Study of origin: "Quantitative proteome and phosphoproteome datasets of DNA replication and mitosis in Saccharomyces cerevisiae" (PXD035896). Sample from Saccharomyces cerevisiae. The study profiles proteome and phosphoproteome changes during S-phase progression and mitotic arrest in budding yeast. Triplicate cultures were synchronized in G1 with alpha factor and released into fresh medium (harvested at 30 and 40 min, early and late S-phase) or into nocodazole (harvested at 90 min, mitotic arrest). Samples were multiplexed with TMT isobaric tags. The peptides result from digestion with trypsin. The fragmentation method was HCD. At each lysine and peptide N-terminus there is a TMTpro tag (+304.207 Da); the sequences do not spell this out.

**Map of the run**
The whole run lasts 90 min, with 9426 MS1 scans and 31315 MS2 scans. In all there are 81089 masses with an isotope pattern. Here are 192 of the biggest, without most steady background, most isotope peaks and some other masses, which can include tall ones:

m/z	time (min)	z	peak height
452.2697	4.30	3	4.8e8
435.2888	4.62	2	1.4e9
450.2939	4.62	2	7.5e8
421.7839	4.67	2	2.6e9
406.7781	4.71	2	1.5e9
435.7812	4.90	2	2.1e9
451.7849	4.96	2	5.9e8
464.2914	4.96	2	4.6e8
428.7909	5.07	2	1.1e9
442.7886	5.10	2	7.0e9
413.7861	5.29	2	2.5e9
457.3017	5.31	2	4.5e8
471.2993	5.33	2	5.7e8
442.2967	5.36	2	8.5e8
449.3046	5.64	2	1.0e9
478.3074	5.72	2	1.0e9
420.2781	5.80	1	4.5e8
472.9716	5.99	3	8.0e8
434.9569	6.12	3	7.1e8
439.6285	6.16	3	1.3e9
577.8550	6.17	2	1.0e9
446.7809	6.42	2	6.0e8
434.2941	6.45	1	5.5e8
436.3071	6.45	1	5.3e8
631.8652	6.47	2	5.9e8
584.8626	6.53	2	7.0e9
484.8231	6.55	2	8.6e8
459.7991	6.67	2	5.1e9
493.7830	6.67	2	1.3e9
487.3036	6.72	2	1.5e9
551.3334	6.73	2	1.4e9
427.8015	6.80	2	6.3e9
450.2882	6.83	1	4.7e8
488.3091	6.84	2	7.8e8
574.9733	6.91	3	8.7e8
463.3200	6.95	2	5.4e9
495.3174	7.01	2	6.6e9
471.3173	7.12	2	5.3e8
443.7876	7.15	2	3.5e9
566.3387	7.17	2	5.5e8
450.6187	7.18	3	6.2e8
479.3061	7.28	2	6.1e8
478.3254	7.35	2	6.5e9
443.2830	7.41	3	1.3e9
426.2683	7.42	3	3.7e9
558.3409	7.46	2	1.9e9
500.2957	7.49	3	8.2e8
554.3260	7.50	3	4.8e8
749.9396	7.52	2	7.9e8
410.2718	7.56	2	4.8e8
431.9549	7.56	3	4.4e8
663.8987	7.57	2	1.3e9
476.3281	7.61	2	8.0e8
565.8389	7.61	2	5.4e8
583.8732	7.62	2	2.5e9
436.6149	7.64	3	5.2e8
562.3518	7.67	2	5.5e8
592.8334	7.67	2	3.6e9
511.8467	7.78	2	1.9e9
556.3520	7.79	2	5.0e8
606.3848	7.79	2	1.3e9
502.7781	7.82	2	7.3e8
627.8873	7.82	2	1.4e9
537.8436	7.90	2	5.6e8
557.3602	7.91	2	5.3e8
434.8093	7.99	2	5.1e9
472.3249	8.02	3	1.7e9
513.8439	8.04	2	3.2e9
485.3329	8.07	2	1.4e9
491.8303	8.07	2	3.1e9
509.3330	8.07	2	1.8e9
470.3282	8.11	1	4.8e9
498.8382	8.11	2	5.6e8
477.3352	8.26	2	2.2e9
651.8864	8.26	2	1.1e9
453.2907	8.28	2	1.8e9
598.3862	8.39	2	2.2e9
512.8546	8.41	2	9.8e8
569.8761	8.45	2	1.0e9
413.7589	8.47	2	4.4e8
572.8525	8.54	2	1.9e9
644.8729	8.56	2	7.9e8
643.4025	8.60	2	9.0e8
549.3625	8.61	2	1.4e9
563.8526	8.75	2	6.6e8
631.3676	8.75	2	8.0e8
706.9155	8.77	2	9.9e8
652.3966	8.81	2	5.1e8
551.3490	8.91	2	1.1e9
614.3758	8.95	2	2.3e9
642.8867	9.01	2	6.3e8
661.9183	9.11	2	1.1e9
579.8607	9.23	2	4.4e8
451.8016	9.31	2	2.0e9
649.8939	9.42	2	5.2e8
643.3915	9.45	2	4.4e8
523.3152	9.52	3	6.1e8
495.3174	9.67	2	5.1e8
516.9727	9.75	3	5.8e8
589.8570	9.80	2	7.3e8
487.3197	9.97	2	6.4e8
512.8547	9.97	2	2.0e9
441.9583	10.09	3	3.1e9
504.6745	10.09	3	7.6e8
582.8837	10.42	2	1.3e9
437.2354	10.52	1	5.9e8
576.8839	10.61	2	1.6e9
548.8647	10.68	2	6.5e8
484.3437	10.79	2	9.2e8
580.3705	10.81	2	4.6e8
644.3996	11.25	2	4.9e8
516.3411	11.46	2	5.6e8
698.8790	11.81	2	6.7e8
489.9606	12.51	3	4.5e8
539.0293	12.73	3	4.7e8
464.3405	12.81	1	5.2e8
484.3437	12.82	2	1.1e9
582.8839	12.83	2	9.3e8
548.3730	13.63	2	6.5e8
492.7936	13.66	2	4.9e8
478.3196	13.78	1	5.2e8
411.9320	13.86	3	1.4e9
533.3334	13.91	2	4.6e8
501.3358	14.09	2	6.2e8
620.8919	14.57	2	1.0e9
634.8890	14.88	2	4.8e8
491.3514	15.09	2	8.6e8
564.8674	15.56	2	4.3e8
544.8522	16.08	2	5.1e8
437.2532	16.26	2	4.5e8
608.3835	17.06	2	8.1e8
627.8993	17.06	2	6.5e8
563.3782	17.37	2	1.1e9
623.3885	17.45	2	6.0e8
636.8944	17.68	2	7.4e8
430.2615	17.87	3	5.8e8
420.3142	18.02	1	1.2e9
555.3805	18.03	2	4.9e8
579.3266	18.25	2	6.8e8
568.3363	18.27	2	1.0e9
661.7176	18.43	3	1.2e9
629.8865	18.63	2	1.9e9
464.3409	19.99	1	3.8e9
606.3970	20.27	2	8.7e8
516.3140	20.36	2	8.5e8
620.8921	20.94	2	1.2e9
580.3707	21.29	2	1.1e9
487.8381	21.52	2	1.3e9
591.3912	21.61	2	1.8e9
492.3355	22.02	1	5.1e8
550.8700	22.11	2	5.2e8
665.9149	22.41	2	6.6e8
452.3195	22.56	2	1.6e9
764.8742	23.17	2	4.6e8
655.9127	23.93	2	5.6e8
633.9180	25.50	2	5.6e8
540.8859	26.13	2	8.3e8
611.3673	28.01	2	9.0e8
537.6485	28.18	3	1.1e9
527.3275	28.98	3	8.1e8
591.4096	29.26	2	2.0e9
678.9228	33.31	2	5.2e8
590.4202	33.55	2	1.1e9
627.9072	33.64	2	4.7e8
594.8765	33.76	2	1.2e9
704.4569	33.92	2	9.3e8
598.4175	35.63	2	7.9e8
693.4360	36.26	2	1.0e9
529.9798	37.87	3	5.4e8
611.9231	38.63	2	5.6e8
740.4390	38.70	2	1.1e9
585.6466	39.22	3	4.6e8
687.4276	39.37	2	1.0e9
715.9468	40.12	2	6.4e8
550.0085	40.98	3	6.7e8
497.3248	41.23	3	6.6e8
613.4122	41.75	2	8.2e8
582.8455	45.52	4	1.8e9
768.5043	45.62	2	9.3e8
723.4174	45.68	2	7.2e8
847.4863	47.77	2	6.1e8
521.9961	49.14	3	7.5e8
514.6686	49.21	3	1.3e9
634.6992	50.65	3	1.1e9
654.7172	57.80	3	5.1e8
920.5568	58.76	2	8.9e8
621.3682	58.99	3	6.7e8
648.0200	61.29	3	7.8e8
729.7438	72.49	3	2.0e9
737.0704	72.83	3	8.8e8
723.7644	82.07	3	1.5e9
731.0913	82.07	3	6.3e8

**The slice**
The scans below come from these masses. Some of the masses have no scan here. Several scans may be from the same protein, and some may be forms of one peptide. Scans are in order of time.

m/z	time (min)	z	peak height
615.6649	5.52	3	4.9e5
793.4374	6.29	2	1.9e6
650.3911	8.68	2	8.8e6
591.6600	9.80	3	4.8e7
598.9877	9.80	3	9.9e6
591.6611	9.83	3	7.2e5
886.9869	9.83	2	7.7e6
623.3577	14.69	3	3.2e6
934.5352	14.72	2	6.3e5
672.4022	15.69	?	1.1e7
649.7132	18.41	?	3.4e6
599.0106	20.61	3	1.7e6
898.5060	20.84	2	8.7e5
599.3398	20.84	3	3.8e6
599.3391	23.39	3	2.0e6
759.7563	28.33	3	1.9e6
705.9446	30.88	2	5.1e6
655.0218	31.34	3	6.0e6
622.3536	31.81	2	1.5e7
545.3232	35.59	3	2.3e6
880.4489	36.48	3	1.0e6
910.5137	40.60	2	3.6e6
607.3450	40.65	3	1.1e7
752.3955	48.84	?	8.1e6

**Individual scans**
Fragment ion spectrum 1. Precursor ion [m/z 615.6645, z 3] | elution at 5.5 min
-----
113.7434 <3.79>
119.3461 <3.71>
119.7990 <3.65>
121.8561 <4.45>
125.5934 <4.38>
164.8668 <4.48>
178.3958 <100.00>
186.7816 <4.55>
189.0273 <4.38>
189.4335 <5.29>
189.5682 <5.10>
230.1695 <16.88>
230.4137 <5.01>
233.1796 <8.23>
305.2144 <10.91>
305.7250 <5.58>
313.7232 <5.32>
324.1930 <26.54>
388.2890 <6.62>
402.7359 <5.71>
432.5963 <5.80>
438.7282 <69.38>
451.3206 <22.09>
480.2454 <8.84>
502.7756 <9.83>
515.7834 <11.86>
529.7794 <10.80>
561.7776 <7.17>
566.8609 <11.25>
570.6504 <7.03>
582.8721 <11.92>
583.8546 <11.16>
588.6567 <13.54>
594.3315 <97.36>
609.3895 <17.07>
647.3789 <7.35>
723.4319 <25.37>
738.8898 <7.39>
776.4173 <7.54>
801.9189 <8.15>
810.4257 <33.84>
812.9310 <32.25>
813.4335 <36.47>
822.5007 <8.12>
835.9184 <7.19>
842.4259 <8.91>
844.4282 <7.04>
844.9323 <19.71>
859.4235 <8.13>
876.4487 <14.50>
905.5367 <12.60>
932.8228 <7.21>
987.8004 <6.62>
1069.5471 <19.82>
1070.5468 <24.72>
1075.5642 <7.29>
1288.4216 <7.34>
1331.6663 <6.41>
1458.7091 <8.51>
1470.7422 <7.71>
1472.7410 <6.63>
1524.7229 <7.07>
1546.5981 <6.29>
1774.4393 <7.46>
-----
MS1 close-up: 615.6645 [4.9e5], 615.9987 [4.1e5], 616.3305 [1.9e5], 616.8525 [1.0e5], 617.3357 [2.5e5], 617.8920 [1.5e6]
What each peak is:
m/z 305.2144: cleaved tag
m/z 324.1930: b3++
m/z 438.7282: b5++
m/z 451.3206: y1
m/z 561.7776: b7++
m/z 594.3315: prec-CH4SO+++
m/z 609.3895: y3
m/z 647.3789: b3
m/z 723.4319: y4
m/z 822.5007: y5
m/z 859.4235: b5-NH3
m/z 876.4487: b5
m/z 905.5367: y6-CH4SO
Sequence: RADNDM[Oxidation]VNGTK [90%]
Source protein: Protein SOK2 (SOK2, P53438)

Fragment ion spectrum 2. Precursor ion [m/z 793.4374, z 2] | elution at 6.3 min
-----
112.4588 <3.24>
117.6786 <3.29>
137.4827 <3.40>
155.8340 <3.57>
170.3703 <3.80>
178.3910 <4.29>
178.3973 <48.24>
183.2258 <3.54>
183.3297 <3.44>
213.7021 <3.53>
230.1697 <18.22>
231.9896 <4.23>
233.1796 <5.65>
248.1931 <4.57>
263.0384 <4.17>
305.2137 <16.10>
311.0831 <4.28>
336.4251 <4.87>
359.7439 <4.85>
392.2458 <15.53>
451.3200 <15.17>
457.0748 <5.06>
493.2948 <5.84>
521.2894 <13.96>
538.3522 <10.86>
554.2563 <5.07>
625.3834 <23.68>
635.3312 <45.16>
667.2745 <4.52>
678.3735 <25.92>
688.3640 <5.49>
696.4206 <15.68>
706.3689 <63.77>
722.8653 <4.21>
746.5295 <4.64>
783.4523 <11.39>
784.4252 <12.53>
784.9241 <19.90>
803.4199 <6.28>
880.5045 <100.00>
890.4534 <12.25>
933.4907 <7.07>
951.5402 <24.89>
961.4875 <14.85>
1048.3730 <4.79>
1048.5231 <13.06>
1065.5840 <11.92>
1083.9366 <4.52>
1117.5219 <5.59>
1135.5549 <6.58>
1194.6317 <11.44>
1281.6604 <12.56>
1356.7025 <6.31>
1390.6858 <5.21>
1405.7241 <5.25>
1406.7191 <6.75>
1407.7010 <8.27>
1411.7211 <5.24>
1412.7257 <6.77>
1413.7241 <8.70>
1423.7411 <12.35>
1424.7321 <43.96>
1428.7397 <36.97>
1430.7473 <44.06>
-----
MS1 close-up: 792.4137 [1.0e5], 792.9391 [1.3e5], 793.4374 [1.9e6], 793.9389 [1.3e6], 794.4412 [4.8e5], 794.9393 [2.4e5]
What each peak is:
m/z 305.2137: cleaved tag
m/z 392.2458: b1
m/z 451.3200: y1
m/z 493.2948: a2
m/z 521.2894: b2
m/z 538.3522: y2
m/z 625.3834: y3
m/z 635.3312: b3
m/z 678.3735: a4
m/z 688.3640: b4-H2O
m/z 696.4206: y4
m/z 706.3689: b4
m/z 783.4523: y5
m/z 784.4252: prec-H2O++
m/z 784.9241: prec-NH3++
m/z 803.4199: b5
m/z 880.5045: y6
m/z 890.4534: b6
m/z 933.4907: a7
m/z 951.5402: y7
m/z 961.4875: b7
m/z 1048.5231: b8
m/z 1065.5840: y8
m/z 1135.5549: b9
m/z 1194.6317: y9
Sequence: SENAPSASSK [99%]
Source protein: Nucleoporin NUP60 (NUP60, P39705)

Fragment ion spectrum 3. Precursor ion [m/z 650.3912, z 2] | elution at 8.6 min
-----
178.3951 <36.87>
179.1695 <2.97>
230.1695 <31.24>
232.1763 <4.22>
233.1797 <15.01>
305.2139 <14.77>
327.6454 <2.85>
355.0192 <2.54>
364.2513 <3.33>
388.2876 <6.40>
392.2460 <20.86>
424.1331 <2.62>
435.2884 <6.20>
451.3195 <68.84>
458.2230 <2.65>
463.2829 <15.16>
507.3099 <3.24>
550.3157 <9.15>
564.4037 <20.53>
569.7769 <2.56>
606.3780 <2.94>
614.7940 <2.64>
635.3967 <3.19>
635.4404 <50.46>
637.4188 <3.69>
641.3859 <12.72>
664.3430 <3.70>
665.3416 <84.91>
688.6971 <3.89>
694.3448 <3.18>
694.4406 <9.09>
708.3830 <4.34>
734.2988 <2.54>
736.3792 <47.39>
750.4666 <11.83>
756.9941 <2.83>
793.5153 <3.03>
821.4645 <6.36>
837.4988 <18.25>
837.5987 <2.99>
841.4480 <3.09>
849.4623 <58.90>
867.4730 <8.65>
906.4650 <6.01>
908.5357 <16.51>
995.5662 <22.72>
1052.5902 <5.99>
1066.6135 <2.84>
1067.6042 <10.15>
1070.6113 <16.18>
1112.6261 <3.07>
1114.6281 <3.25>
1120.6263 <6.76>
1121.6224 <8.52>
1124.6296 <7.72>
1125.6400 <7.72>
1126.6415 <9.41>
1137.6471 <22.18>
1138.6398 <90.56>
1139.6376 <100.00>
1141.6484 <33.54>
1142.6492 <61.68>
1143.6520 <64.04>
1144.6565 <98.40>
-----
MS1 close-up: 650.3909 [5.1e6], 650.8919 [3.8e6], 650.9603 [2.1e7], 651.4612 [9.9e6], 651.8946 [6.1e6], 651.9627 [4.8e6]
What each peak is:
m/z 305.2139: cleaved tag
m/z 364.2513: a1
m/z 392.2460: b1
m/z 435.2884: a2
m/z 451.3195: y1
m/z 463.2829: b2
m/z 550.3157: b3
m/z 564.4037: y2
m/z 635.4404: y3
m/z 641.3859: prec-H2O++
m/z 665.3416: b4
m/z 708.3830: a5
m/z 736.3792: b5
m/z 750.4666: y4
m/z 821.4645: a6
m/z 837.4988: y5
m/z 849.4623: b6
m/z 908.5357: y6
Sequence: SASDALK [99%]
Source protein: Small ribosomal subunit protein eS1A (RPS1A, P33442)

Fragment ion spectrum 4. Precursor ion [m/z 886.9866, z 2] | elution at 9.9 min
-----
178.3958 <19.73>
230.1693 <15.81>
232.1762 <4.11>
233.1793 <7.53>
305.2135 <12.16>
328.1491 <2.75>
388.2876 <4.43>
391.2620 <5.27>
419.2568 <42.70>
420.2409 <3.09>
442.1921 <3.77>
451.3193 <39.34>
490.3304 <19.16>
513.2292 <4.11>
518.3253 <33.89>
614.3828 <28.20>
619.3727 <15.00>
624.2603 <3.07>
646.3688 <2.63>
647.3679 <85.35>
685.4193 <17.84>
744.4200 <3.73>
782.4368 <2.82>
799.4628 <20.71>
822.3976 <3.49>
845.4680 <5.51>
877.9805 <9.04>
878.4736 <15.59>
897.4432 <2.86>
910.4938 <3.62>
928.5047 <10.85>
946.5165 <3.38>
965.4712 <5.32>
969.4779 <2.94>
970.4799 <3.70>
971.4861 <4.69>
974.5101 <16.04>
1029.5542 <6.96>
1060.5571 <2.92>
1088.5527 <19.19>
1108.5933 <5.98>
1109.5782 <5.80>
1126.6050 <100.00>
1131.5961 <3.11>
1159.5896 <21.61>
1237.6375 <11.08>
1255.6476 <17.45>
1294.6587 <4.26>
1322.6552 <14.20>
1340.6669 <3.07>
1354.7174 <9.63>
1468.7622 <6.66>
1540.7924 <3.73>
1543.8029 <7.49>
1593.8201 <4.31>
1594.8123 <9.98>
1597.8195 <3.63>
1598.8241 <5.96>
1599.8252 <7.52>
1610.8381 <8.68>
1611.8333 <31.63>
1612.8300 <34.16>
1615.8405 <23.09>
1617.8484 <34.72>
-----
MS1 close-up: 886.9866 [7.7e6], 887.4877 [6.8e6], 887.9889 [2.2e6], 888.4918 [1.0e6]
What each peak is:
m/z 305.2135: cleaved tag
m/z 328.1491: int(EPT)
m/z 391.2620: a1
m/z 419.2568: b1
m/z 442.1921: int(PTEN)
m/z 451.3193: y1
m/z 490.3304: a2
m/z 513.2292: int(PTENA)
m/z 518.3253: b2
m/z 614.3828: y2
m/z 619.3727: a3
m/z 647.3679: b3
m/z 685.4193: y3
m/z 744.4200: b4
m/z 782.4368: y4-NH3
m/z 799.4628: y4
m/z 845.4680: b5
m/z 877.9805: prec-H2O++
m/z 878.4736: prec-NH3++
m/z 910.4938: y5-H2O
m/z 928.5047: y5
m/z 946.5165: a6
m/z 974.5101: b6
m/z 1029.5542: y6
m/z 1060.5571: a7
m/z 1088.5527: b7
m/z 1108.5933: y7-H2O
m/z 1109.5782: y7-NH3
m/z 1126.6050: y7
m/z 1131.5961: a8
m/z 1159.5896: b8
m/z 1237.6375: y8-H2O
m/z 1255.6476: y8
m/z 1294.6587: a9
m/z 1322.6552: b9
m/z 1354.7174: y9
Sequence: NVEPTENAYK [99%]
Source protein: Nucleoporin NUP60 (NUP60, P39705)

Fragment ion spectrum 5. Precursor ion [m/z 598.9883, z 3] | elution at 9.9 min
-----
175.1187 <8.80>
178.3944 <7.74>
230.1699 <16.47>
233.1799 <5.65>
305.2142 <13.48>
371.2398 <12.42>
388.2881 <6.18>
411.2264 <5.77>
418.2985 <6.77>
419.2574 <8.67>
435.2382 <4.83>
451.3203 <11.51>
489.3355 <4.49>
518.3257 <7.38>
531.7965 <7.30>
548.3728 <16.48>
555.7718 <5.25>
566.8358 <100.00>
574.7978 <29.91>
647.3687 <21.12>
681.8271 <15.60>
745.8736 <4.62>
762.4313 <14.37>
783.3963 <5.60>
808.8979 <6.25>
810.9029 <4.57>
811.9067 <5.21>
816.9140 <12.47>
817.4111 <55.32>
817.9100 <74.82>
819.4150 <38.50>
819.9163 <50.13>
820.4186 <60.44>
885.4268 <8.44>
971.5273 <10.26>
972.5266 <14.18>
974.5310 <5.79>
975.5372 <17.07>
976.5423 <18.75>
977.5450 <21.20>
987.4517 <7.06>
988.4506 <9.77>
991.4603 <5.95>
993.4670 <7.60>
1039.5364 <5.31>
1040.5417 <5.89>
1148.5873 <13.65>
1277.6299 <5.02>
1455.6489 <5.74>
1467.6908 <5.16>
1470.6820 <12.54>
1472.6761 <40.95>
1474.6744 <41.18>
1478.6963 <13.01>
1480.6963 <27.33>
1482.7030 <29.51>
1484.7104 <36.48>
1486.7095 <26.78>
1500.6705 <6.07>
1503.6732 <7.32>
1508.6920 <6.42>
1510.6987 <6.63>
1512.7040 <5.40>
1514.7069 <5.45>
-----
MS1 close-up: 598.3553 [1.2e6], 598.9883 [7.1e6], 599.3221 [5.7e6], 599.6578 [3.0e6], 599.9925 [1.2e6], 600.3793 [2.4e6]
What each peak is: no assignments
Sequence: unidentified

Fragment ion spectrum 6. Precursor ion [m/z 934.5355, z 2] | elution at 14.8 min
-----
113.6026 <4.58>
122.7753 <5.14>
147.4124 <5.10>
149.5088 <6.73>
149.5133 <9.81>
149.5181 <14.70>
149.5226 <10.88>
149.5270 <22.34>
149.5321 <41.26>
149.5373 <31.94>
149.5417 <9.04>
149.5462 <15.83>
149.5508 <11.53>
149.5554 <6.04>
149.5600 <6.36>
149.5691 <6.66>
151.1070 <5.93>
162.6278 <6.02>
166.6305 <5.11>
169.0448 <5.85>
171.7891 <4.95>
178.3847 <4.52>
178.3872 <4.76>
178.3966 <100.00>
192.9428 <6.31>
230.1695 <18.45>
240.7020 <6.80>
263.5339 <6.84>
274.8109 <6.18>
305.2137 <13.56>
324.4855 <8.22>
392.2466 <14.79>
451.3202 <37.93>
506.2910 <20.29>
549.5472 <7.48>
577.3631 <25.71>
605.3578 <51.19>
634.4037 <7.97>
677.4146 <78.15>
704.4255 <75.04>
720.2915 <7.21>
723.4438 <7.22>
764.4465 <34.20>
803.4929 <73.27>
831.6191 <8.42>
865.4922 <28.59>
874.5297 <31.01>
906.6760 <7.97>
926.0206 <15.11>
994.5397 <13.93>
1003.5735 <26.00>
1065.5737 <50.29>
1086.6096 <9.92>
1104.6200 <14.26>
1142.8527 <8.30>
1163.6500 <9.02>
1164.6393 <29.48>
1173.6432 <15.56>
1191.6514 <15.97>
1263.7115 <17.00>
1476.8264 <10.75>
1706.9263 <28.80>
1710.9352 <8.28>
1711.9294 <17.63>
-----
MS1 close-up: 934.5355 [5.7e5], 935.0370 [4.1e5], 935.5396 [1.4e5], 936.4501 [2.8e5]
What each peak is:
m/z 305.2137: cleaved tag
m/z 392.2466: b1
m/z 451.3202: y1
m/z 506.2910: b2
m/z 577.3631: a3
m/z 605.3578: b3
m/z 677.4146: y3
m/z 704.4255: b4
m/z 764.4465: y4
m/z 803.4929: b5
m/z 865.4922: y5
m/z 874.5297: b6
m/z 926.0206: prec-NH3++
m/z 994.5397: y6
m/z 1003.5735: b7
m/z 1065.5737: y7
m/z 1086.6096: b8-H2O
m/z 1104.6200: b8
m/z 1164.6393: y8
m/z 1173.6432: b9-H2O
m/z 1191.6514: b9
m/z 1263.7115: y9
m/z 1476.8264: y11
Sequence: SNVVVAETSPEK [99%]
Source protein: Nucleoporin NUP60 (NUP60, P39705)

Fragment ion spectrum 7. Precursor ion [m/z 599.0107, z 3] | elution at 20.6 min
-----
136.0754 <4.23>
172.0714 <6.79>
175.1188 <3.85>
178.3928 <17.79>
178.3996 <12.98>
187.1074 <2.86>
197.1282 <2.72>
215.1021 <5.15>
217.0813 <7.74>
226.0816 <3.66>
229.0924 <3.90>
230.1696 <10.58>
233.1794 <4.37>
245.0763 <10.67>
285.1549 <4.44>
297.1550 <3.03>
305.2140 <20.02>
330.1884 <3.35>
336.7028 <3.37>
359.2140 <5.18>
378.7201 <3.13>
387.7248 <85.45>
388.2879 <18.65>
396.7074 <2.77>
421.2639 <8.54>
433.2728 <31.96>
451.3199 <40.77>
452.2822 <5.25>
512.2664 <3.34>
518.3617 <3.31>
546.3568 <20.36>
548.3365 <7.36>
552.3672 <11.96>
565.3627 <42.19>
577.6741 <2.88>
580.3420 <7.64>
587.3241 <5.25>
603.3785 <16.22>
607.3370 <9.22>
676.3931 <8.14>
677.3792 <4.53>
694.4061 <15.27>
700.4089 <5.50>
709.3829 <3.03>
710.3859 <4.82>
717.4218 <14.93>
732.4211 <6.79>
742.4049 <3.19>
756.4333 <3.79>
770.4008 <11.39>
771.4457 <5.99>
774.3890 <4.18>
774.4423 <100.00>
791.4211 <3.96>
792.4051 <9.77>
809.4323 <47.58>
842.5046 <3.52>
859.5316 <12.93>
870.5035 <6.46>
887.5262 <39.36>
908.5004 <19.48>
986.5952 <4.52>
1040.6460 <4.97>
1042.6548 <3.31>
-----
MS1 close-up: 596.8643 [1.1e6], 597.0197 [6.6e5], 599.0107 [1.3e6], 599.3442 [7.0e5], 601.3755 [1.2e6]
What each peak is:
m/z 172.0714: int(GN)
m/z 187.1074: int(VD-CO)
m/z 215.1021: int(VD)
m/z 217.0813: int(DE-CO)
m/z 229.0924: int(GNG)
m/z 245.0763: int(DE)
m/z 285.1549: int(LGN)
m/z 305.2140: cleaved tag
m/z 396.7074: y4-NH3++
m/z 433.2728: b1
m/z 451.3199: y1
m/z 518.3617: a2
m/z 546.3568: b2
m/z 548.3365: y2-NH3
m/z 565.3627: y2
m/z 603.3785: b3
m/z 676.3931: y3-H2O
m/z 677.3792: y3-NH3
m/z 694.4061: y3
m/z 717.4218: b4
m/z 756.4333: b5-H2O
m/z 774.4423: b5
m/z 791.4211: y4-H2O
m/z 792.4051: y4-NH3
m/z 809.4323: y4
m/z 859.5316: a6
m/z 870.5035: b6-NH3
m/z 887.5262: b6
m/z 908.5004: y5
m/z 986.5952: b7
Sequence: QLGNGLVDENK [99%]
Source protein: Nucleoporin NUP60 (NUP60, P39705)

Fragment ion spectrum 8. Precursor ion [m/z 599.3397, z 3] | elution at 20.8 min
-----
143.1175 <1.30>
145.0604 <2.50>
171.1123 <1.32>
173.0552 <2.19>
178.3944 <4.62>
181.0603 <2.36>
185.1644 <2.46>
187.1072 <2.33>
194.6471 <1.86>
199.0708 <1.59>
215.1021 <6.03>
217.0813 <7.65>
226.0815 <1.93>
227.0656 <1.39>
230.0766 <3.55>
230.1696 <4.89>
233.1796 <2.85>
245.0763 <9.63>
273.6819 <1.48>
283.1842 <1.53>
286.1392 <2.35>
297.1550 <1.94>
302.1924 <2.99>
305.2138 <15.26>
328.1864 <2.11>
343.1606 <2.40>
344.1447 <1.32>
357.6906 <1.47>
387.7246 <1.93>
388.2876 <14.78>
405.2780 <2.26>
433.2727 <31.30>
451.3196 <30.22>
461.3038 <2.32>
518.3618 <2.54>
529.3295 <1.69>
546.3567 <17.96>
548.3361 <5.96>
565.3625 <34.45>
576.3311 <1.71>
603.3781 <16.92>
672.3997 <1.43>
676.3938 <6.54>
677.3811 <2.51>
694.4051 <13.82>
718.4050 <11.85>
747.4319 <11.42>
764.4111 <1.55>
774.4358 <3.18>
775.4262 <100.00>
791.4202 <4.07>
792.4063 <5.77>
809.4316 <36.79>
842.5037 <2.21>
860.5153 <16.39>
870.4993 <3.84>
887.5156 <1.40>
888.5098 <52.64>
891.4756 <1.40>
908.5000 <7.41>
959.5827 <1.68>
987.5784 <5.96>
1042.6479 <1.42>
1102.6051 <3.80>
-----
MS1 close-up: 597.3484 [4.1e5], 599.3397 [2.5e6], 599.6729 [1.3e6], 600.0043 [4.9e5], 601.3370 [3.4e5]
Against scan 7, this peptide measures about 0.99 Da heavier. The peaks in common include that scan's b1, b2, b3, y1, y2, y3, y4 and y5. Shifted by that mass: scan 7's b4 to 718.4050, b5 to 775.4262, b6 to 888.5098, b7 to 987.5784.
What each peak is:
m/z 143.1175: int(LG-CO)
m/z 145.0604: int(GN[Deamidated]-CO)
m/z 171.1123: int(LG)
m/z 173.0552: int(GN[Deamidated])
m/z 187.1072: int(VD-CO)
m/z 215.1021: int(VD)
m/z 217.0813: int(DE-CO)
m/z 227.0656: int(DE-H2O)
m/z 230.0766: int(GN[Deamidated]G)
m/z 245.0763: int(DE)
m/z 283.1842: y2++
m/z 286.1392: int(LGN[Deamidated])
m/z 305.2138: cleaved tag
m/z 328.1864: int(LVD)
m/z 343.1606: int(LGN[Deamidated]G)
m/z 344.1447: int(VDE)
m/z 405.2780: a1
m/z 433.2727: b1
m/z 451.3196: y1
m/z 518.3618: a2
m/z 529.3295: b2-NH3
m/z 546.3567: b2
m/z 548.3361: y2-NH3
m/z 565.3625: y2
m/z 603.3781: b3
m/z 676.3938: y3-H2O
m/z 677.3811: y3-NH3
m/z 694.4051: y3
m/z 718.4050: b4
m/z 747.4319: a5
m/z 775.4262: b5
m/z 791.4202: y4-H2O
m/z 792.4063: y4-NH3
m/z 809.4316: y4
m/z 860.5153: a6
m/z 870.4993: b6-H2O
m/z 888.5098: b6
m/z 891.4756: y5-NH3
m/z 908.5000: y5
m/z 959.5827: a7
m/z 987.5784: b7
m/z 1102.6051: b8
Sequence: QLGN[Deamidated]GLVDENK [99%]
Source protein: Nucleoporin NUP60 (NUP60, P39705)

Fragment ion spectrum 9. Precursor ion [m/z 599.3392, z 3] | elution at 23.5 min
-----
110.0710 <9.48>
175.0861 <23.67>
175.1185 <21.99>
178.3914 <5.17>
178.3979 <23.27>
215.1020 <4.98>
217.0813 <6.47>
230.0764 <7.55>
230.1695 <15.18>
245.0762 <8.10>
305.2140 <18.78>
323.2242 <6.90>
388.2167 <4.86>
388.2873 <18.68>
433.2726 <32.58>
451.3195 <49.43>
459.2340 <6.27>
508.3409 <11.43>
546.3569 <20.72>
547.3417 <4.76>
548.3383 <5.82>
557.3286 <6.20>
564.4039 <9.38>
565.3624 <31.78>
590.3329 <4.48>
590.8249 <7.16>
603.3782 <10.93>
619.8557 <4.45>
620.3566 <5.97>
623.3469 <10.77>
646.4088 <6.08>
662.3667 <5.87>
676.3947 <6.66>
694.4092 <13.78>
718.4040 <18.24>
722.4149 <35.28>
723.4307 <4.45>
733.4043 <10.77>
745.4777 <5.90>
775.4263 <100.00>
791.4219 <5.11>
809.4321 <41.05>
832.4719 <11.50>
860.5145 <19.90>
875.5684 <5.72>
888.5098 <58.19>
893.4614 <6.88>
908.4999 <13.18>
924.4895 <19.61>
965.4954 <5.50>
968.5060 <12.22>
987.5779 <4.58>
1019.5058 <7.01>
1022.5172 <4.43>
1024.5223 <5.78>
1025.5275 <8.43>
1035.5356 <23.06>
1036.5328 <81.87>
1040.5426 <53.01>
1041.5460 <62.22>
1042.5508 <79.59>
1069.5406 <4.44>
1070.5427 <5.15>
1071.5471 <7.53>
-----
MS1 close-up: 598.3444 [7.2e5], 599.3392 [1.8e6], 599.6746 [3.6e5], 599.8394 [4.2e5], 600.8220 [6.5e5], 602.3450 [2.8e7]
Same precursor as scan 8, but 3 min later. Shared peaks include scan 8's b5, b6, b7, y1, y2, y3, y4 and y5.
What each peak is:
m/z 230.0764: int(GN[Deamidated]G)
m/z 305.2140: cleaved tag
m/z 433.2726: b1
m/z 451.3195: y1
m/z 546.3569: b2
m/z 548.3383: y2-NH3
m/z 565.3624: y2
m/z 603.3782: b3
m/z 676.3947: y3-H2O
m/z 694.4092: y3
m/z 718.4040: b4
m/z 775.4263: b5
m/z 791.4219: y4-H2O
m/z 809.4321: y4
m/z 860.5145: a6
m/z 888.5098: b6
m/z 908.4999: y5
m/z 987.5779: b7
Sequence: QLGN[Deamidated]GLVDENK [99%]
Source protein: Nucleoporin NUP60 (NUP60, P39705)

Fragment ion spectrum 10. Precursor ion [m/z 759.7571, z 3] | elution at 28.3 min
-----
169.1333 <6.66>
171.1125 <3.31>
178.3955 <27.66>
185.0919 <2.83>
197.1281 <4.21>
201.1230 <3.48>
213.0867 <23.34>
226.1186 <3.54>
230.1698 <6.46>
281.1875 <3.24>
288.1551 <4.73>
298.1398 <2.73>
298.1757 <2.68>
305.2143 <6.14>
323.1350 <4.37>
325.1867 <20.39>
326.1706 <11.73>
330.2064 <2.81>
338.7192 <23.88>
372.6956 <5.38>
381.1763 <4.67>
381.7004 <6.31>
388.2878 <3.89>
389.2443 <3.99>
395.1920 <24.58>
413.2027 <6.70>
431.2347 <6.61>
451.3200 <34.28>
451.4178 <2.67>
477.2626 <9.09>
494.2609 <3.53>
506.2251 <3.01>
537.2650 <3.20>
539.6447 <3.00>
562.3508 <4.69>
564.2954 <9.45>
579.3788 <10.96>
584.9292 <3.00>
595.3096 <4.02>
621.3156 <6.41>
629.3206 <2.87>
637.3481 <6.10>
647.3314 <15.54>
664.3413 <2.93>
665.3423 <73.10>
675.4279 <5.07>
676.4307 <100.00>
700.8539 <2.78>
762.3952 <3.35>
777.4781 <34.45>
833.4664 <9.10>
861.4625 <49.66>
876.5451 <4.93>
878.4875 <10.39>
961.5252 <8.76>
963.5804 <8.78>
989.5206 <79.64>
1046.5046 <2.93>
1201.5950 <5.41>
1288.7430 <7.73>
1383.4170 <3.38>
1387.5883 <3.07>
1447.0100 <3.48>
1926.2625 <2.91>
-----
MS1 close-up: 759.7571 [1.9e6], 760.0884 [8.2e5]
What each peak is:
m/z 169.1333: int(PV-CO)
m/z 185.0919: int(PD-CO)
m/z 197.1281: int(PV)
m/z 201.1230: int(LS)
m/z 213.0867: int(PD)
m/z 226.1186: int(QP)
m/z 288.1551: int(SVT)
m/z 298.1757: int(TPV)
m/z 305.2143: cleaved tag
m/z 325.1867: int(PVQ)
m/z 326.1706: int(PDL)
m/z 330.2064: y3-NH3++
m/z 338.7192: y3++
m/z 389.2443: y4++
m/z 413.2027: int(PDLS)
m/z 451.3200: y1
m/z 477.2626: b2
m/z 537.2650: int(PVQPD)
m/z 562.3508: y2-NH3
m/z 564.2954: b3
m/z 579.3788: y2
m/z 637.3481: a4
m/z 647.3314: b4-H2O
m/z 665.3423: b4
m/z 676.4307: y3
m/z 762.3952: b5
m/z 777.4781: y4
m/z 833.4664: a6
m/z 861.4625: b6
m/z 876.5451: y5
m/z 961.5252: a7
m/z 963.5804: y6
m/z 989.5206: b7
m/z 1201.5950: b9
m/z 1288.7430: y9
Sequence: GDSTPVQPDLSVTPQK [99%]
Source protein: Nucleoporin NUP60 (NUP60, P39705)

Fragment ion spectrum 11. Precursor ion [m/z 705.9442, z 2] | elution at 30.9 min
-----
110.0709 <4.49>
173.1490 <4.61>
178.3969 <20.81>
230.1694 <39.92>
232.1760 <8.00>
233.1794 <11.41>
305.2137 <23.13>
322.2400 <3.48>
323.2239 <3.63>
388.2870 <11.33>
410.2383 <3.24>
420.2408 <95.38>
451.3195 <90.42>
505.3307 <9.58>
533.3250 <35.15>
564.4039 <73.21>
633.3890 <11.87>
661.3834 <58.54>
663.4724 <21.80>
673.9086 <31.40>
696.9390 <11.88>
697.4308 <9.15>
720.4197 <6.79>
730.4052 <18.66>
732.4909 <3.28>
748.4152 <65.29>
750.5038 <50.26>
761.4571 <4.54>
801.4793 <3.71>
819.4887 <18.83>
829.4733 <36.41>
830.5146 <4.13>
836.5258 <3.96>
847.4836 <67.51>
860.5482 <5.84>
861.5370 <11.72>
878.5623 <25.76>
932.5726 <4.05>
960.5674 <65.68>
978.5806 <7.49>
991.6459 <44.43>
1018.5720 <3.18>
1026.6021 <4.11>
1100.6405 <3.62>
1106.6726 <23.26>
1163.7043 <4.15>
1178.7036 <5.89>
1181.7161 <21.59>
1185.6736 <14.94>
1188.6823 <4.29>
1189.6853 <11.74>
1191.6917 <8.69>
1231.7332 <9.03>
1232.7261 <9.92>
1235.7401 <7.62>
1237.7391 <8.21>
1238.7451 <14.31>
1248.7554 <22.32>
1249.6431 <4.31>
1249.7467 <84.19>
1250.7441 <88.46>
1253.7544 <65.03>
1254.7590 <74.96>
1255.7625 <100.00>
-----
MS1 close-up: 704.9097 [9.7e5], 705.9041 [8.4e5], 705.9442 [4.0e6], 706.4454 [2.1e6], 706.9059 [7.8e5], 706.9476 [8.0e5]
What each peak is:
m/z 305.2137: cleaved tag
m/z 420.2408: b1
m/z 451.3195: y1
m/z 505.3307: a2
m/z 533.3250: b2
m/z 564.4039: y2
m/z 633.3890: a3
m/z 661.3834: b3
m/z 663.4724: y3
m/z 696.9390: prec-H2O++
m/z 697.4308: prec-NH3++
m/z 720.4197: a4
m/z 730.4052: b4-H2O
m/z 732.4909: y4-H2O
m/z 748.4152: b4
m/z 750.5038: y4
m/z 819.4887: a5
m/z 829.4733: b5-H2O
m/z 847.4836: b5
m/z 860.5482: y5-H2O
m/z 861.5370: y5-NH3
m/z 878.5623: y5
m/z 932.5726: a6
m/z 960.5674: b6
m/z 991.6459: y6
Sequence: DIQSVLK [99%]
Source protein: Protein SOK2 (SOK2, P53438)

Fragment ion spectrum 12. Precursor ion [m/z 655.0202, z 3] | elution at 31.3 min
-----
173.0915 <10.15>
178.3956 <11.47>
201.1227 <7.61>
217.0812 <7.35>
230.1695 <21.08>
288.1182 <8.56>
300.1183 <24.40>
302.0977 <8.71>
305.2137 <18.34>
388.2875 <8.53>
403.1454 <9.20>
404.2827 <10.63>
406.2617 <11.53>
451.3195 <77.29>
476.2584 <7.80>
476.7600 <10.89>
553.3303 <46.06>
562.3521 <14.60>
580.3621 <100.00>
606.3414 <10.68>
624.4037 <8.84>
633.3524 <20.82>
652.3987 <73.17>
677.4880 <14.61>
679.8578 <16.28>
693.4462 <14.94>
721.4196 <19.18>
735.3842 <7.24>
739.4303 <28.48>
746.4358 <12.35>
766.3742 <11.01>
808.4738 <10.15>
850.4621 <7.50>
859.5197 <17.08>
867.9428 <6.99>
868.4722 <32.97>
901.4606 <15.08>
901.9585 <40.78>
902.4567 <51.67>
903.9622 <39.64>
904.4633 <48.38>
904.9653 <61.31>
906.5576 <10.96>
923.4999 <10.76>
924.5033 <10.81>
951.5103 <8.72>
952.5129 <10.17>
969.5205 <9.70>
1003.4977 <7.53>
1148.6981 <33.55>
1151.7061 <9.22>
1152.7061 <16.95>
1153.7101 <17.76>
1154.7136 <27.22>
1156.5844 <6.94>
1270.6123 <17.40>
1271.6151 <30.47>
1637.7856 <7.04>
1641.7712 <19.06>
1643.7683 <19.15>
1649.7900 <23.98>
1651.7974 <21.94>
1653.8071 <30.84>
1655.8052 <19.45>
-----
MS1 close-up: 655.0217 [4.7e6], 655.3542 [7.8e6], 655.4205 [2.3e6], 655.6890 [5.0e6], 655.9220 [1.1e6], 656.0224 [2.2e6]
What each peak is:
m/z 288.1182: int(TAD)
m/z 302.0977: int(ADD)
m/z 305.2137: cleaved tag
m/z 403.1454: int(TADD)
m/z 406.2617: b1
m/z 451.3195: y1
m/z 553.3303: b2
m/z 562.3521: y2-H2O
m/z 580.3621: y2
m/z 624.4037: a3
m/z 652.3987: b3
m/z 693.4462: y3
m/z 721.4196: b4-H2O
m/z 739.4303: b4
m/z 808.4738: y4
m/z 850.4621: b5-H2O
m/z 868.4722: b5
m/z 923.4999: y5
m/z 924.5033: y5 M+1
m/z 951.5103: b6-H2O
m/z 952.5129: b6-H2O M+1
m/z 969.5205: b6
m/z 1270.6123: b9
Sequence: TFVSETADDIEK [99%]
Source protein: Pheromone alpha factor receptor (STE2, D6VTK4)

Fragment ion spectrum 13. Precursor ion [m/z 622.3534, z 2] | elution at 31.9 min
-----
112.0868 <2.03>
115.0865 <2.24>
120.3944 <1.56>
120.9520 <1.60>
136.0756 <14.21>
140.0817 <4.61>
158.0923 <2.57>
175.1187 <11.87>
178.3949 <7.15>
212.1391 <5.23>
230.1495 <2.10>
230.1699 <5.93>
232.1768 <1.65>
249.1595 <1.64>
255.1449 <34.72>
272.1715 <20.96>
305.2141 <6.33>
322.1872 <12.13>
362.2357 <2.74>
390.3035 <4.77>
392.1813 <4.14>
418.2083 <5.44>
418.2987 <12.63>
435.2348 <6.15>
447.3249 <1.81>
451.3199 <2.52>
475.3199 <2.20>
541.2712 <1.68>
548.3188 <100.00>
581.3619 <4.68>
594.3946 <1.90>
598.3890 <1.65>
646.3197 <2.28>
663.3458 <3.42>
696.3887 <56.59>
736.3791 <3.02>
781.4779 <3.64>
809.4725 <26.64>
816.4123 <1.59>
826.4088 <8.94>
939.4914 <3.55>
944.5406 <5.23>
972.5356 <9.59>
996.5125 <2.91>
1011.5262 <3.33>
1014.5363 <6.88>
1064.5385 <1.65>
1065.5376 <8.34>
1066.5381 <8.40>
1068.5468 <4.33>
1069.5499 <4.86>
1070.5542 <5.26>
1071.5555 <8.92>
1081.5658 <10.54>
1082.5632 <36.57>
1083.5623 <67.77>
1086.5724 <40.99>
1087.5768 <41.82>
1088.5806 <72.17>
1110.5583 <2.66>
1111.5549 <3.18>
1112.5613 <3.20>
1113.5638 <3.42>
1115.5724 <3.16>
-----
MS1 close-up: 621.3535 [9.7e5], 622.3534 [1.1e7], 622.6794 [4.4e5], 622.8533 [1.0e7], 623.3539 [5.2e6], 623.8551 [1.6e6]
What each peak is:
m/z 112.0868: imm(R-NH3)
m/z 136.0756: imm(Y)
m/z 158.0923: y1-NH3
m/z 175.1187: y1
m/z 255.1449: y2-NH3
m/z 272.1715: y2
m/z 305.2141: cleaved tag
m/z 390.3035: a1
m/z 392.1813: int(YDL)
m/z 418.2083: y3-NH3
m/z 418.2987: b1
m/z 435.2348: y3
m/z 548.3188: y4
m/z 581.3619: b2
m/z 646.3197: y5-NH3
m/z 663.3458: y5
m/z 696.3887: b3
m/z 781.4779: a4
m/z 809.4725: b4
m/z 826.4088: y6
m/z 944.5406: a5
m/z 972.5356: b5
Sequence: LYDLYPR [80%] or LYDIYPR [15%]
Source protein: Pheromone alpha factor receptor (STE2, D6VTK4) (or a close relative)

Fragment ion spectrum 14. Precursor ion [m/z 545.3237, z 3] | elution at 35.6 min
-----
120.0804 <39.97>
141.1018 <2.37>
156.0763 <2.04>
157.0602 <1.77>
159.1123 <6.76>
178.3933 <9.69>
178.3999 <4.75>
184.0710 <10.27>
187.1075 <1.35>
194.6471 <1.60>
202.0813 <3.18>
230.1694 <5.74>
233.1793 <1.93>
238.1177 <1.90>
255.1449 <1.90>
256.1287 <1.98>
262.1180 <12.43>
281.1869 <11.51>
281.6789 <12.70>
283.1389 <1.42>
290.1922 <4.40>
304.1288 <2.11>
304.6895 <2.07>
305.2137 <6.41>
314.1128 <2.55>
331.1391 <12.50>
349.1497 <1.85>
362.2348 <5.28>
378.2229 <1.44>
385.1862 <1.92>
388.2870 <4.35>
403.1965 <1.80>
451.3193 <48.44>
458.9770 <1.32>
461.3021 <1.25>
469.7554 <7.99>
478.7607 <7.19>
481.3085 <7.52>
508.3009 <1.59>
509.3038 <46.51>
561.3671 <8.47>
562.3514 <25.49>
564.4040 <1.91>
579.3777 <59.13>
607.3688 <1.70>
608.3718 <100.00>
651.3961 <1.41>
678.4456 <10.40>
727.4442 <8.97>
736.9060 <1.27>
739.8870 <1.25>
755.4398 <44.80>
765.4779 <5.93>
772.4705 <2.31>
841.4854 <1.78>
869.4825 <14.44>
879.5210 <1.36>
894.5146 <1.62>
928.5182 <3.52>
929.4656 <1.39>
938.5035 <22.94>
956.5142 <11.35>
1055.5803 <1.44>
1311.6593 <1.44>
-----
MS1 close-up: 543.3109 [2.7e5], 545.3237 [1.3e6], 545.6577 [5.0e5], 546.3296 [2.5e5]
What each peak is:
m/z 120.0804: imm(F)
m/z 159.1123: int(SV-CO)
m/z 184.0710: int(NS-H2O)
m/z 187.1075: int(SV)
m/z 202.0813: int(NS)
m/z 262.1180: int(FN)
m/z 281.6789: y2-NH3++
m/z 290.1922: y2++
m/z 305.2137: cleaved tag
m/z 331.1391: int(FNS-H2O)
m/z 349.1497: int(FNS)
m/z 362.2348: b1
m/z 451.3193: y1
m/z 481.3085: a2
m/z 509.3038: b2
m/z 561.3671: y2-H2O
m/z 562.3514: y2-NH3
m/z 579.3777: y2
m/z 608.3718: b3
m/z 678.4456: y3
m/z 727.4442: a4
m/z 755.4398: b4
m/z 765.4779: y4
m/z 841.4854: a5
m/z 869.4825: b5
m/z 879.5210: y5
m/z 928.5182: a6
m/z 938.5035: b6-H2O
m/z 956.5142: b6
m/z 1055.5803: b7
Sequence: GFVFNSVQK [99%]
Source protein: Nucleoporin NUP60 (NUP60, P39705)

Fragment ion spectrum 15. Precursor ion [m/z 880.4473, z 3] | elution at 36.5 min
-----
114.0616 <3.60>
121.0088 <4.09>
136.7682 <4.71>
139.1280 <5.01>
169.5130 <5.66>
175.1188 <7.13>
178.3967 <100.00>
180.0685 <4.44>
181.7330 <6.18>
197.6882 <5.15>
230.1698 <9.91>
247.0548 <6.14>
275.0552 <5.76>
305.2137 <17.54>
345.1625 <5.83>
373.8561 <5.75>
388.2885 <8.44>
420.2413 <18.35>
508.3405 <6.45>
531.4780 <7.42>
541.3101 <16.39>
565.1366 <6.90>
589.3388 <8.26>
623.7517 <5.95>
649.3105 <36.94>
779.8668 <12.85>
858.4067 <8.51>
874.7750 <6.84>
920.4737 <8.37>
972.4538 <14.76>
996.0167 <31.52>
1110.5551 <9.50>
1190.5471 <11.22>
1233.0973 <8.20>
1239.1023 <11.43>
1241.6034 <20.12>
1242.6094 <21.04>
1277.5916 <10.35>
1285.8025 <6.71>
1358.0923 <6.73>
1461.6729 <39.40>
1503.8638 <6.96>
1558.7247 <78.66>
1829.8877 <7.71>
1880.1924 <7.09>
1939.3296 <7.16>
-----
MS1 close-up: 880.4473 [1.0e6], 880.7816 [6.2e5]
What each peak is:
m/z 175.1188: y1
m/z 305.2137: cleaved tag
m/z 420.2413: b1
m/z 541.3101: b5++
m/z 649.3105: b4
m/z 779.8668: y14++
m/z 858.4067: y7
m/z 874.7750: prec-NH3+++
m/z 972.4538: y8
m/z 996.0167: y15++
m/z 1110.5551: y18++
m/z 1190.5471: y10
m/z 1277.5916: y11
m/z 1461.6729: y13
m/z 1558.7247: y14
Sequence: DGGDKPPSSAFNFSFNTSR [99%]
Source protein: Nucleoporin NUP60 (NUP60, P39705)

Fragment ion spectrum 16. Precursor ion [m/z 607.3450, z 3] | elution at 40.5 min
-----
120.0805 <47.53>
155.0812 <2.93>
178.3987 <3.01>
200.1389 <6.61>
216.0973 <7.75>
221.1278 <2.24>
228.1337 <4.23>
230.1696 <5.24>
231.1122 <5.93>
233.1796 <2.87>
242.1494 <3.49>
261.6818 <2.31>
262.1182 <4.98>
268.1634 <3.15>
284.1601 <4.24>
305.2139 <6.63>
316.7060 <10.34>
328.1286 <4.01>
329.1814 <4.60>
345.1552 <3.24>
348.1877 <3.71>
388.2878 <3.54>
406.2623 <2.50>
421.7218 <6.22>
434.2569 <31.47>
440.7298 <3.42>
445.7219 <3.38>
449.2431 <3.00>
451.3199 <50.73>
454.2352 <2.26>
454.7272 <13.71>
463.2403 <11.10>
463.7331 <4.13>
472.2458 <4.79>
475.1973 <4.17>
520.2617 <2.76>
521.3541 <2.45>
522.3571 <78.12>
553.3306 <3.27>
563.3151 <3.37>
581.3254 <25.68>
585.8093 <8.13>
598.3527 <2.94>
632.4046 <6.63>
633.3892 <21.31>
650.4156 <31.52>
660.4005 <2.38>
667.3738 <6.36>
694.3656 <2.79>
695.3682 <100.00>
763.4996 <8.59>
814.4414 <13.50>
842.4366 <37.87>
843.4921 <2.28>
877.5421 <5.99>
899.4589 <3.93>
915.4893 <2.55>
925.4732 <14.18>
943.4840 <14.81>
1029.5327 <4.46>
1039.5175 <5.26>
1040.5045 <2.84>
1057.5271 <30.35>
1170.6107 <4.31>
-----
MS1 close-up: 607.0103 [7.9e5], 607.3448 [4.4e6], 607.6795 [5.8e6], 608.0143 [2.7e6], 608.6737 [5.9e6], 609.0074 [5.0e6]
What each peak is:
m/z 120.0805: imm(F)
m/z 200.1389: int(NL-CO)
m/z 216.0973: int(TN)
m/z 228.1337: int(NL)
m/z 242.1494: int(LQ)
m/z 261.6818: y2++
m/z 262.1182: int(FN)
m/z 305.2139: cleaved tag
m/z 329.1814: int(TNL)
m/z 406.2623: a1
m/z 434.2569: b1
m/z 451.3199: y1
m/z 522.3571: y2
m/z 553.3306: a2
m/z 563.3151: b2-H2O
m/z 581.3254: b2
m/z 632.4046: y3-H2O
m/z 633.3892: y3-NH3
m/z 650.4156: y3
m/z 667.3738: a3
m/z 695.3682: b3
m/z 763.4996: y4
m/z 814.4414: a4
m/z 842.4366: b4
m/z 877.5421: y5
m/z 915.4893: a5
m/z 925.4732: b5-H2O
m/z 943.4840: b5
m/z 1029.5327: a6
m/z 1039.5175: b6-H2O
m/z 1040.5045: b6-NH3
m/z 1057.5271: b6
m/z 1170.6107: b7
Sequence: EFNFTNLQAK [99%]
Source protein: Nucleoporin NUP60 (NUP60, P39705)

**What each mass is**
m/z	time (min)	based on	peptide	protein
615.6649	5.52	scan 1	RADNDM[Oxidation]VNGTK	SOK2
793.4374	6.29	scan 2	SENAPSASSK	NUP60
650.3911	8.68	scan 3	SASDALK	RPS1A
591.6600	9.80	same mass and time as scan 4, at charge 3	NVEPTENAYK	NUP60
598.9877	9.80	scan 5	unlabelled	-
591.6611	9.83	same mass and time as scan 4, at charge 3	NVEPTENAYK	NUP60
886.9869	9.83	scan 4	NVEPTENAYK	NUP60
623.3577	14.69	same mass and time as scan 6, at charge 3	SNVVVAETSPEK	NUP60
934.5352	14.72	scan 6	SNVVVAETSPEK	NUP60
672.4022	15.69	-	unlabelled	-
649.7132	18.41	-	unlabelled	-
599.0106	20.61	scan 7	QLGNGLVDENK	NUP60
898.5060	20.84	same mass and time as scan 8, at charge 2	QLGN[Deamidated]GLVDENK	NUP60
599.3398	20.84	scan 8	QLGN[Deamidated]GLVDENK	NUP60
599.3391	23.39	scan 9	QLGN[Deamidated]GLVDENK	NUP60
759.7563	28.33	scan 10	GDSTPVQPDLSVTPQK	NUP60
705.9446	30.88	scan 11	DIQSVLK	SOK2
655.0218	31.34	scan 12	TFVSETADDIEK	STE2
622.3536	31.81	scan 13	LYDLYPR (I or L uncertain)	STE2 (or a close relative)
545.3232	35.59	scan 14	GFVFNSVQK	NUP60
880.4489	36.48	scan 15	DGGDKPPSSAFNFSFNTSR	NUP60
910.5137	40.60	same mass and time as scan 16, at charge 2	EFNFTNLQAK	NUP60
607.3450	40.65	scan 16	EFNFTNLQAK	NUP60
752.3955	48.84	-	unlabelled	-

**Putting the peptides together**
- Scans 1 and 11: 2 peptides of Protein SOK2 (SOK2, P53438). These scans cover residues 440-450 and 512-518 of its 785 residues.
- Scans 2, 4, 6, 7, 8, 9, 10, 14, 15 and 16: 8 peptides of Nucleoporin NUP60 (NUP60, P39705). These scans cover residues 374-385, 387-435, 448-463, 468-476 and 519-529 of its 539 residues.
- Scans 12 and 13: 2 peptides of Pheromone alpha factor receptor (STE2, D6VTK4). These scans cover residues 344-350 and 363-374 of its 431 residues. 1 of the peptides could also come from a close relative.